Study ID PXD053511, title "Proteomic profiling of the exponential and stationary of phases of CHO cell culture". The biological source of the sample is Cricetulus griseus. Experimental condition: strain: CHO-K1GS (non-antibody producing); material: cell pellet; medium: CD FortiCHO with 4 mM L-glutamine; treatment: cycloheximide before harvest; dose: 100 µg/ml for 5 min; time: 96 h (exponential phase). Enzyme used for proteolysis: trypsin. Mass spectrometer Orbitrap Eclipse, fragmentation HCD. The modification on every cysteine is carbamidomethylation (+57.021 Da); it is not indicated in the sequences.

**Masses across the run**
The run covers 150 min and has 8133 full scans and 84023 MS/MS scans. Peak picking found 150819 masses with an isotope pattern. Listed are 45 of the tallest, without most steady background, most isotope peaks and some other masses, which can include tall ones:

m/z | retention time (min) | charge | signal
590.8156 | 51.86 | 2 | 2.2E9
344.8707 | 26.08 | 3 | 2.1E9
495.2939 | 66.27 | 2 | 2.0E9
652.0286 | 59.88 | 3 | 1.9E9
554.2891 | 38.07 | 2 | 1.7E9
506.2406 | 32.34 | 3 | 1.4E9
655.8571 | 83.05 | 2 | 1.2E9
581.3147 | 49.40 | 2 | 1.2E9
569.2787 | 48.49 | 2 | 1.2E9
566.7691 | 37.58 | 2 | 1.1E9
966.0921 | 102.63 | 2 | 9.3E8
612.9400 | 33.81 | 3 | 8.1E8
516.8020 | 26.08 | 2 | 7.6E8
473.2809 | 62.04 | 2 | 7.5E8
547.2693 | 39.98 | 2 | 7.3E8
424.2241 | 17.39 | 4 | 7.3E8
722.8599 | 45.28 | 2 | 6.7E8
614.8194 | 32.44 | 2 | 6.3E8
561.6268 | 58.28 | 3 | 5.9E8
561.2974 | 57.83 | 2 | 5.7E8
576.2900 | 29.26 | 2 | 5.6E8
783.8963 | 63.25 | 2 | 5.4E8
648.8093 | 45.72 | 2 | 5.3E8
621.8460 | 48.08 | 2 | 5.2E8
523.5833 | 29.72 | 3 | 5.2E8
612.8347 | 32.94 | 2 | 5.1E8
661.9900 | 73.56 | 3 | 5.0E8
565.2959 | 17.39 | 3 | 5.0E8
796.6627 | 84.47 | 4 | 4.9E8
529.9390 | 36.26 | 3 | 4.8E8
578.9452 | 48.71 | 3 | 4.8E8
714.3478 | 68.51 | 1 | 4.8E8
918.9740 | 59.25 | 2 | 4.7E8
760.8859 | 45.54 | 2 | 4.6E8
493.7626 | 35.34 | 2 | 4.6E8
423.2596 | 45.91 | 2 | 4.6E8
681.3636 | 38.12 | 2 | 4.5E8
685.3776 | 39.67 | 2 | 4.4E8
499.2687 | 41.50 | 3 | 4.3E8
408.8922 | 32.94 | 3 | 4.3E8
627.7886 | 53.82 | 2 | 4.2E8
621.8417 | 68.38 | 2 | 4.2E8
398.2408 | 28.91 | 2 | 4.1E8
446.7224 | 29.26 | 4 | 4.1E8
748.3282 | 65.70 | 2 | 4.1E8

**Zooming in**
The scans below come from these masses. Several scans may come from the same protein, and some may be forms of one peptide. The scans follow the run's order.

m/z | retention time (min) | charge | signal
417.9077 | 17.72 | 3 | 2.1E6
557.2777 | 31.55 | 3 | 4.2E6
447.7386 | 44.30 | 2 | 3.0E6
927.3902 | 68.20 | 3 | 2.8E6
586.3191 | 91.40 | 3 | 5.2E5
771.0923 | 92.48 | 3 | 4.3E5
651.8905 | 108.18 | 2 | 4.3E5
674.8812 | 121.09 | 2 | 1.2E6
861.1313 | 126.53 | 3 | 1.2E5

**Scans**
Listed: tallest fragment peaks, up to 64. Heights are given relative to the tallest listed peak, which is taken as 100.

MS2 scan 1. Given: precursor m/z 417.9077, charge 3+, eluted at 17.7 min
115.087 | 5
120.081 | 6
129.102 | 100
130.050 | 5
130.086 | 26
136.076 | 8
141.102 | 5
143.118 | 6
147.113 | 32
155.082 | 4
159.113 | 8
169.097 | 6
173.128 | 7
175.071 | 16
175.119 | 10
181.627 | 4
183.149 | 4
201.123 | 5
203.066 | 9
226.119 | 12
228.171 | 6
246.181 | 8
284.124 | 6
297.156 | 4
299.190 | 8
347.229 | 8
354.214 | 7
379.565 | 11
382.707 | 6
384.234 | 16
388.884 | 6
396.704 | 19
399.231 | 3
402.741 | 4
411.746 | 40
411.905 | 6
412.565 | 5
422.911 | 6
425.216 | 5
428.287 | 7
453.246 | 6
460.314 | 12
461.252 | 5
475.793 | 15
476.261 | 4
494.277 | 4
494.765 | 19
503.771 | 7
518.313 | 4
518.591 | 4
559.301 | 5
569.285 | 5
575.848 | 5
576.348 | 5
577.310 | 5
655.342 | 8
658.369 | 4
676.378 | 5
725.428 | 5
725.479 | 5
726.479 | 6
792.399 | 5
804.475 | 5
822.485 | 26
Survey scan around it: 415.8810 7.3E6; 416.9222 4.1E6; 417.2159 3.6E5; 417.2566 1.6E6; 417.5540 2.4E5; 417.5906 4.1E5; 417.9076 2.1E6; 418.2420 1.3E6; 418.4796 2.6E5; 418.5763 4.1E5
Sequence: KYGREGTLLSK
Confidence: 50%
Explained peaks: 129.102 = y1-H2O, 130.086 = y1-NH3, 136.076 = immonium Y, 147.113 = y1, 347.229 = y3, 396.704 = b7++, 411.905 = parent-H2O+++, 453.246 = b8++, 460.314 = y4, 792.399 = b7

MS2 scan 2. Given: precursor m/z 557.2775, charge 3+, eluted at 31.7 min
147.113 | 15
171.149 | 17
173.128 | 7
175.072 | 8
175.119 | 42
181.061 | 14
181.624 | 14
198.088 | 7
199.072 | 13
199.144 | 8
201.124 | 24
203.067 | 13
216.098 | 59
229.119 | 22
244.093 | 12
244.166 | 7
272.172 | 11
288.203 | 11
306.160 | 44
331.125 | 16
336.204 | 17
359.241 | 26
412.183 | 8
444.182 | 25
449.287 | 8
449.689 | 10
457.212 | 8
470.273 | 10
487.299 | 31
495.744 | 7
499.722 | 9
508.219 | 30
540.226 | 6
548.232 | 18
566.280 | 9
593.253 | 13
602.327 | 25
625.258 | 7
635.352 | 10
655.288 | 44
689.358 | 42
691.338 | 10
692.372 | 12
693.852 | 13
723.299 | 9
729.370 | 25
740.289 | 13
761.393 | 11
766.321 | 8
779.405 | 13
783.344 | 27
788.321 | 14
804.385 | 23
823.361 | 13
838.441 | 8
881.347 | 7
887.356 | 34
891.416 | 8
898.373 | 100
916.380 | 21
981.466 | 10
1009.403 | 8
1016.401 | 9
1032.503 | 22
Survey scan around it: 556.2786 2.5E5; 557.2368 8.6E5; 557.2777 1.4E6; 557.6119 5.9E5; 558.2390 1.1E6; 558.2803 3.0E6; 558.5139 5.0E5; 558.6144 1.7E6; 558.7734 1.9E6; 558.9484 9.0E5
Sequence: VVHLGEGSSDSDQAIR
Confidence: 99%
Explained peaks: 171.149 = a2, 175.119 = y1, 199.144 = b2, 244.093 = int GEG, 288.203 = y2, 331.125 = int SDQ, 336.204 = b3, 359.241 = y3, 449.287 = b4, 470.273 = y4-NH3, 487.299 = y4, 602.327 = y5, 635.352 = b6, 689.358 = y6, 692.372 = b7, 761.393 = b8-H2O, 779.405 = b8, 804.385 = y7, 891.416 = y8, 981.466 = b10

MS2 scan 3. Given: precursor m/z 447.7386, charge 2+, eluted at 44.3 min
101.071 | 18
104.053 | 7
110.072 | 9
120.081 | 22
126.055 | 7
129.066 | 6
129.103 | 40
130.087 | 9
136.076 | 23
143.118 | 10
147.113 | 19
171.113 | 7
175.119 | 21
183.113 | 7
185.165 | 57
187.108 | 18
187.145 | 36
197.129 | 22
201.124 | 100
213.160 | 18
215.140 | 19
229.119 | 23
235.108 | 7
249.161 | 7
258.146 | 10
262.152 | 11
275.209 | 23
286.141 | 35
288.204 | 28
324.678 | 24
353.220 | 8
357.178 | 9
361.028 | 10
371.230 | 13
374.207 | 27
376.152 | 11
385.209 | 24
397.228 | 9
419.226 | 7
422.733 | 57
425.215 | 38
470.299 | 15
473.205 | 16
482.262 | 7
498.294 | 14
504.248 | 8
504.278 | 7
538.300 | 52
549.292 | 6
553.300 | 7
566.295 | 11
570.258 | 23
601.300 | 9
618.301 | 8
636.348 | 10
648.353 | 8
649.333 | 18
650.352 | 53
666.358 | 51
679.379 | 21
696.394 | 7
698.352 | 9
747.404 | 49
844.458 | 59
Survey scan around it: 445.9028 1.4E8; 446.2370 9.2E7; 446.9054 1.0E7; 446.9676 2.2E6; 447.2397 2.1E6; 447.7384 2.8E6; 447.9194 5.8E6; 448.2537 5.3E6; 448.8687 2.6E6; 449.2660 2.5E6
Sequence: DLQIYSR
Confidence: 80%
Explained peaks: 101.071 = immonium Q, 136.076 = immonium Y, 175.119 = y1, 201.124 = a2, 229.119 = b2, 262.152 = y2, 324.678 = y5-H2O++, 357.178 = b3, 425.215 = y3, 538.300 = y4, 648.353 = y5-H2O, 649.333 = y5-NH3, 666.358 = y5
Likely co-fragmented peptide: VLDGIPPPYDKK [z=3] - 147.113 = y1, 213.160 = b2, 275.209 = y2, 385.209 = b4, 498.294 = b5, 553.300 = y4, 650.352 = y5, 747.404 = y6, 844.458 = y7

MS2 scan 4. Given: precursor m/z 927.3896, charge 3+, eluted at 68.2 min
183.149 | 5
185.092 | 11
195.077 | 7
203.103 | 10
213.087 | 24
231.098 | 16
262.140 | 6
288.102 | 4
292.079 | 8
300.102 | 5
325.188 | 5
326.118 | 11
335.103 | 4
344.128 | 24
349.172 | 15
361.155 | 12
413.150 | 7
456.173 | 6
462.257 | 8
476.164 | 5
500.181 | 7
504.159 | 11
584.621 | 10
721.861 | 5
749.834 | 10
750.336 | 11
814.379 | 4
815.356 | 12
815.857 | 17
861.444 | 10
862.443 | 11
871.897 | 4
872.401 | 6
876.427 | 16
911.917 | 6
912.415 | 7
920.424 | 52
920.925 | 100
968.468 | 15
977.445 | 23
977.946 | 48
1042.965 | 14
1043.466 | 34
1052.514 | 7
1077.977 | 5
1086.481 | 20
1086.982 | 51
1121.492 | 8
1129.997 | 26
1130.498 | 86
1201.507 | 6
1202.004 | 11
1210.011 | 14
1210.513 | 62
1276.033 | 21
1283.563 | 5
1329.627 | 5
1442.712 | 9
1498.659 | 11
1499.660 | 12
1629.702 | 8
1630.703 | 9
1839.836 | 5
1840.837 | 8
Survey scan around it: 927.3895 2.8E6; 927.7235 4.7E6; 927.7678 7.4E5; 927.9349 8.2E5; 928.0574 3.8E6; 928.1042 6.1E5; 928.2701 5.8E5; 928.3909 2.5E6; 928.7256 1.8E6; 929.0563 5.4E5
Sequence: ETMCSSMNPIMSQCFDRNELSDK
Confidence: 99%
Explained peaks: 203.103 = a2, 213.087 = b2-H2O, 231.098 = b2, 262.140 = y2, 325.188 = int NPI, 335.103 = int CSS, 344.128 = b3-H2O, 349.172 = y3, 462.257 = y4, 504.159 = b4-H2O, 749.834 = y12++, 750.336 = y12++ isotope, 815.356 = y13++, 815.857 = y13++ isotope, 861.444 = y7, 862.443 = y7 isotope, 871.897 = y14++, 872.401 = y14++ isotope, 911.917 = y15-NH3++, 912.415 = y15-NH3++ isotope, 920.424 = y15++, 920.925 = y15++ isotope, 977.445 = y16++, 977.946 = y16++ isotope, 1042.965 = y17++, 1043.466 = y17++ isotope, 1077.977 = y18-NH3++, 1086.481 = y18++, 1086.982 = y18++ isotope, 1121.492 = y19-NH3++, 1129.997 = y19++, 1201.507 = y20-NH3++, 1202.004 = y20-NH3++ isotope, 1210.011 = y20++, 1283.563 = y10, 1498.659 = y12, 1499.660 = y12 isotope, 1629.702 = y13, 1630.703 = y13 isotope, 1839.836 = y15, 1840.837 = y15 isotope

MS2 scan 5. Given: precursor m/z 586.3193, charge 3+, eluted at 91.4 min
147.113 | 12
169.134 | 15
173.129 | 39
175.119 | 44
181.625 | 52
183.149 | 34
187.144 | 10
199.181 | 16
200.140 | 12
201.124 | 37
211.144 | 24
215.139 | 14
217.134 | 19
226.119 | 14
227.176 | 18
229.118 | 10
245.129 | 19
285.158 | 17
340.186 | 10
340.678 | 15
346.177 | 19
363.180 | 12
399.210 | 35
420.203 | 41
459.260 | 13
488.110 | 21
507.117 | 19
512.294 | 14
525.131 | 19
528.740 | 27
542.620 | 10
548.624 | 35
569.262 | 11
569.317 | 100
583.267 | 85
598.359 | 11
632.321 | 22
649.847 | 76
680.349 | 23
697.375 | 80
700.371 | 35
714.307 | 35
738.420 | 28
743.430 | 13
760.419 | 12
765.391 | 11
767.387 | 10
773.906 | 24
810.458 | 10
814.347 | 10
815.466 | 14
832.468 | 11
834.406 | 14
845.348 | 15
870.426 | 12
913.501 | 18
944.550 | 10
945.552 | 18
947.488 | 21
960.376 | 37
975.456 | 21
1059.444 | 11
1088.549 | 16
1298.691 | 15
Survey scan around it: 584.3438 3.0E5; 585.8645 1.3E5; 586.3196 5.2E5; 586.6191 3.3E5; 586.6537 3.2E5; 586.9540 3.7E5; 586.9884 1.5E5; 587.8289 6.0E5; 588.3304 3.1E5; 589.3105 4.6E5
Sequence: LPFTPLS[+27.9949]YIQGLSHR
Confidence: 85%
Explained peaks: 173.129 = int LS-CO, 175.119 = y1, 183.149 = a2, 201.124 = int LS, 211.144 = b2, 217.134 = int PF-CO, 229.118 = int LS[+27.9949], 245.129 = int PF, 285.158 = y5++, 340.186 = y6-H2O++, 340.678 = y6-NH3++, 346.177 = int PFT, 399.210 = y3, 459.260 = b4, 512.294 = y4, 548.624 = y14+++, 569.317 = y5, 649.847 = y11++, 680.349 = y6-NH3, 697.375 = y6, 700.371 = y12++, 765.391 = y13-NH3++, 773.906 = y13++, 810.458 = y7, 947.488 = b8, 1088.549 = y9, 1298.691 = y11

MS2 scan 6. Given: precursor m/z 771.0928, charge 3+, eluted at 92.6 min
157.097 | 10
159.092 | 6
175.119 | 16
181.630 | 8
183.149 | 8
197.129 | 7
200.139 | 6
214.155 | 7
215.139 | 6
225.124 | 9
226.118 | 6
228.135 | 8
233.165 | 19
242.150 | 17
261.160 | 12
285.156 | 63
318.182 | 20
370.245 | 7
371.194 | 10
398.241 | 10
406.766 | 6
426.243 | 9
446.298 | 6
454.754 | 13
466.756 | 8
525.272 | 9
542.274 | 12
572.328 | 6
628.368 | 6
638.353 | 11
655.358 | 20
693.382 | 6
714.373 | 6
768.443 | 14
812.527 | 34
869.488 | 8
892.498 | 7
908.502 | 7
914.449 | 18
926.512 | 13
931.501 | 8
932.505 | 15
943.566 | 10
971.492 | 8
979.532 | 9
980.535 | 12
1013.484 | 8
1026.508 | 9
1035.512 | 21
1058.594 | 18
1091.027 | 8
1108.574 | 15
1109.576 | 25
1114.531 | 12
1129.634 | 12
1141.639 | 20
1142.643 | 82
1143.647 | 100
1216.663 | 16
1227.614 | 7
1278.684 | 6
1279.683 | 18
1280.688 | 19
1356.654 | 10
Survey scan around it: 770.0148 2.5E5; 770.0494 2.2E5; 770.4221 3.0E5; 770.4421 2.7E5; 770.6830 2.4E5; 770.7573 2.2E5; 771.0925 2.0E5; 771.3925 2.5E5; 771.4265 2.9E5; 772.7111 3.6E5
Sequence: HAAYVLLTGPASADMPGLVSVIK with an M+1 precursor
Confidence: 99%
Explained peaks: 215.139 = y4-NH3++, 226.118 = int GPA, 406.766 = y8++, 426.243 = b8-H2O++, 446.298 = y4, 454.754 = b9-H2O++, 542.274 = b5, 655.358 = b6, 768.443 = b7, 812.527 = y8, 869.488 = b8, 908.502 = b9-H2O, 926.512 = b9, 943.566 = y9, 1058.594 = y10, 1129.634 = y11, 1216.663 = y12

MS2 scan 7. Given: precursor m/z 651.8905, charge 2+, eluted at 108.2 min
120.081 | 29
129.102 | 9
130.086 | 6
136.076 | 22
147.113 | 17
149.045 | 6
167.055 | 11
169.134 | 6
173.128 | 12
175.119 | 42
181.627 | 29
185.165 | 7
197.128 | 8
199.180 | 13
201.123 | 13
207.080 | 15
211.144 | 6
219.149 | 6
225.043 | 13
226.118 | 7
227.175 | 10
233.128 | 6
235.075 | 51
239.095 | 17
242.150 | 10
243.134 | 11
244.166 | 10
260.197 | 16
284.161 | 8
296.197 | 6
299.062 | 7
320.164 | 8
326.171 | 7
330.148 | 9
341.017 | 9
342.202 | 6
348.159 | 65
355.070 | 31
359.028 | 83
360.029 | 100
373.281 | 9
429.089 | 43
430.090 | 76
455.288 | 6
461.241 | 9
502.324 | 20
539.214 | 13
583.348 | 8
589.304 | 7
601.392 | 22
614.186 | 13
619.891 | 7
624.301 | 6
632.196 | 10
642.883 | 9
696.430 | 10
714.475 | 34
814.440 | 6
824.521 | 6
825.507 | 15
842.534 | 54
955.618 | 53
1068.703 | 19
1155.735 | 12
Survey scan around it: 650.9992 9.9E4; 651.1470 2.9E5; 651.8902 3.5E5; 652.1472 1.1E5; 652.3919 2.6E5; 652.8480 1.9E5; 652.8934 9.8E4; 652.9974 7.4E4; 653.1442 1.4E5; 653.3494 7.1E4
Sequence: M[+15.9949]SLLQLVEILK
Confidence: 99%
Explained peaks: 129.102 = y1-H2O, 130.086 = y1-NH3, 147.113 = y1, 207.080 = a2, 235.075 = b2, 260.197 = y2, 284.161 = b3-CH4SO, 320.164 = a3, 330.148 = b3-H2O, 342.202 = int LVE, 348.159 = b3, 373.281 = y3, 455.288 = int LVEI, 461.241 = b4, 502.324 = y4, 589.304 = b5, 601.392 = y5, 619.891 = parent-CH4SO++, 642.883 = parent-H2O++, 714.475 = y6, 824.521 = y7-H2O, 825.507 = y7-NH3, 842.534 = y7, 955.618 = y8, 1068.703 = y9, 1155.735 = y10

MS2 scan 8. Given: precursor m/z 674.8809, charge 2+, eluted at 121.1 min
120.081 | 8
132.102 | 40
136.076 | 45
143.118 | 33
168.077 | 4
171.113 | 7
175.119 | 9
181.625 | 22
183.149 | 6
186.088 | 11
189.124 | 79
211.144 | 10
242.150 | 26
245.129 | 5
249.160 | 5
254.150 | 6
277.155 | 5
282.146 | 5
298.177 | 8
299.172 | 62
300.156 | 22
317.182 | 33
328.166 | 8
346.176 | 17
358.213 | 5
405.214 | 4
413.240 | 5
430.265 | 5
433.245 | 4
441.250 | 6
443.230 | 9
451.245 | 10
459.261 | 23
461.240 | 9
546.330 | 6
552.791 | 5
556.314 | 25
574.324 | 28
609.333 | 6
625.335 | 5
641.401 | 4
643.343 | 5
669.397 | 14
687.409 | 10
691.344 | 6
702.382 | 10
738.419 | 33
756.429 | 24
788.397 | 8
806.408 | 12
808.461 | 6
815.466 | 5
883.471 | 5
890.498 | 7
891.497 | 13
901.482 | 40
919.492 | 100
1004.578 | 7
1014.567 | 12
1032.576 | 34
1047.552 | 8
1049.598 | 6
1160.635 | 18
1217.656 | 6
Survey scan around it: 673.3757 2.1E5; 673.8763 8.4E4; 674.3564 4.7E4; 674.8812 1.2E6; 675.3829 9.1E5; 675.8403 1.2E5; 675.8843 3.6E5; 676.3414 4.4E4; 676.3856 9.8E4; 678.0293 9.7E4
Compared with scan 5, the neutral mass is about 408.19 Da lighter. Shared peaks include that scan's b2 and b4. Shifted by that mass: scan 5's y11 to 890.498 (y8 here).
Sequence: LPFTPLSYIQGL
Confidence: 98%
Explained peaks: 120.081 = immonium F, 132.102 = y1, 136.076 = immonium Y, 171.113 = y2-H2O, 183.149 = a2, 186.088 = int QG, 189.124 = y2, 211.144 = b2, 242.150 = int IQ, 245.129 = int PF, 249.160 = int YI-CO, 277.155 = int YI, 298.177 = int PLS, 299.172 = y3-H2O, 300.156 = y3-NH3, 317.182 = y3, 328.166 = int PFT-H2O, 346.176 = int PFT, 358.213 = b3, 405.214 = int YIQ, 413.240 = y4-NH3, 430.265 = y4, 441.250 = b4-H2O, 443.230 = int PFTP, 459.261 = b4, 461.240 = int PLSY, 556.314 = b5, 574.324 = int PLSYI, 641.401 = a6, 643.343 = int PFTPLS, 669.397 = b6, 702.382 = int PLSYIQ, 738.419 = b7-H2O, 756.429 = b7, 890.498 = y8, 891.497 = a8, 901.482 = b8-H2O, 919.492 = b8, 1004.578 = a9, 1014.567 = b9-H2O, 1032.576 = b9, 1160.635 = b10, 1217.656 = b11

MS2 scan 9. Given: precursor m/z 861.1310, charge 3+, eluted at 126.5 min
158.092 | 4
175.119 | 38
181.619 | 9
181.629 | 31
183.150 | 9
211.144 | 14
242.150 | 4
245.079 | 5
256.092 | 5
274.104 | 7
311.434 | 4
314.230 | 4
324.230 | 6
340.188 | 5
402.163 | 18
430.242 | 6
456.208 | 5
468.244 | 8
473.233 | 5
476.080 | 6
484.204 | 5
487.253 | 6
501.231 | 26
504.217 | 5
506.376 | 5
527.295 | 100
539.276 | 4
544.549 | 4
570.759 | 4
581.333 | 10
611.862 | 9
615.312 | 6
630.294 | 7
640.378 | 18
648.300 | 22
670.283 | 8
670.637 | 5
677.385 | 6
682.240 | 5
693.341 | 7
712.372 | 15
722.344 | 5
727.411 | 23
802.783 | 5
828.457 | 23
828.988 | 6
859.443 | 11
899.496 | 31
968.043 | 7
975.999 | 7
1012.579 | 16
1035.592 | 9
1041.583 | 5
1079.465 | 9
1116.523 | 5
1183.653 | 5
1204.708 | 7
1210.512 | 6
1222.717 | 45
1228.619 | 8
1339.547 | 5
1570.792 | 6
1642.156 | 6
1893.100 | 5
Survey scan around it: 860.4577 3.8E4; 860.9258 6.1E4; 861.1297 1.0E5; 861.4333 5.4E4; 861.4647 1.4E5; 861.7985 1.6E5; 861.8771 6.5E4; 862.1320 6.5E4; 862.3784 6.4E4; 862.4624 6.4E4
Sequence: DSAQVFPLEQLMPLLATSLPPASR
Confidence: 99%
Explained peaks: 158.092 = y1-NH3, 175.119 = y1, 183.150 = int PL-CO, 211.144 = int PL, 242.150 = int QL, 256.092 = b3-H2O, 274.104 = b3, 324.230 = int PLL, 340.188 = int PLE, 402.163 = b4, 430.242 = y4, 468.244 = int PLEQ, 473.233 = a5, 484.204 = b5-NH3, 487.253 = int FPLE, 501.231 = b5, 527.295 = y5, 581.333 = int PLEQL, 611.862 = y12++, 630.294 = b6-H2O, 640.378 = y6, 648.300 = b6, 677.385 = y13++, 712.372 = int PLEQLM, 727.411 = y7, 828.457 = y8, 899.496 = y9, 1012.579 = y10, 1204.708 = y12-H2O, 1222.717 = y12, 1228.619 = b11

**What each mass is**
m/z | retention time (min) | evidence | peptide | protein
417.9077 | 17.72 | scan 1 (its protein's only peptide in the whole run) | KYGREGTLLSK (uncertain) | GRAM domain-containing protein 2 (A0A061I1D0), if the peptide is right (rests on one peptide)
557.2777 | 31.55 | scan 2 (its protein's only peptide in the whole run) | VVHLGEGSSDSDQAIR | Fam234a (rests on one peptide)
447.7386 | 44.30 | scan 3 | DLQIYSR (uncertain) | Myo1c, if the peptide is right
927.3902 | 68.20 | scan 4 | ETMCSSMNPIMSQCFDRNELSDK | Myo1c
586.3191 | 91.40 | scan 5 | LPFTPLS[+27.9949]YIQGLSHR | Tmco1
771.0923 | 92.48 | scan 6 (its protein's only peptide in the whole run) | HAAYVLLTGPASADMPGLVSVIK with an M+1 precursor | Fam234a (rests on one peptide)
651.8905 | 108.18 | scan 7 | M[+15.9949]SLLQLVEILK | Myo1c
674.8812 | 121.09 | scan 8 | LPFTPLSYIQGL | Tmco1
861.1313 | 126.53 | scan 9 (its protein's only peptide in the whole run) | DSAQVFPLEQLMPLLATSLPPASR | Rnf31 (rests on one peptide)

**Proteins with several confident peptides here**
- Scans 2 and 6: 2 peptides of Protein FAM234A (Fam234a, G3HBS0). These scans cover residues 491-513 and 525-540 of its 552 residues.
- Scans 4 and 7: 2 peptides of Unconventional myosin-Ic (Myo1c, A0A8C2M4C8). These scans cover residues 572-594 and 606-616 of its 1063 residues. Scan 3 may belong here too.
- Scans 5 and 8: 2 peptides of Calcium load-activated calcium channel (Tmco1, A0A8C2N2F2). These scans cover residues 117-131 of its 188 residues.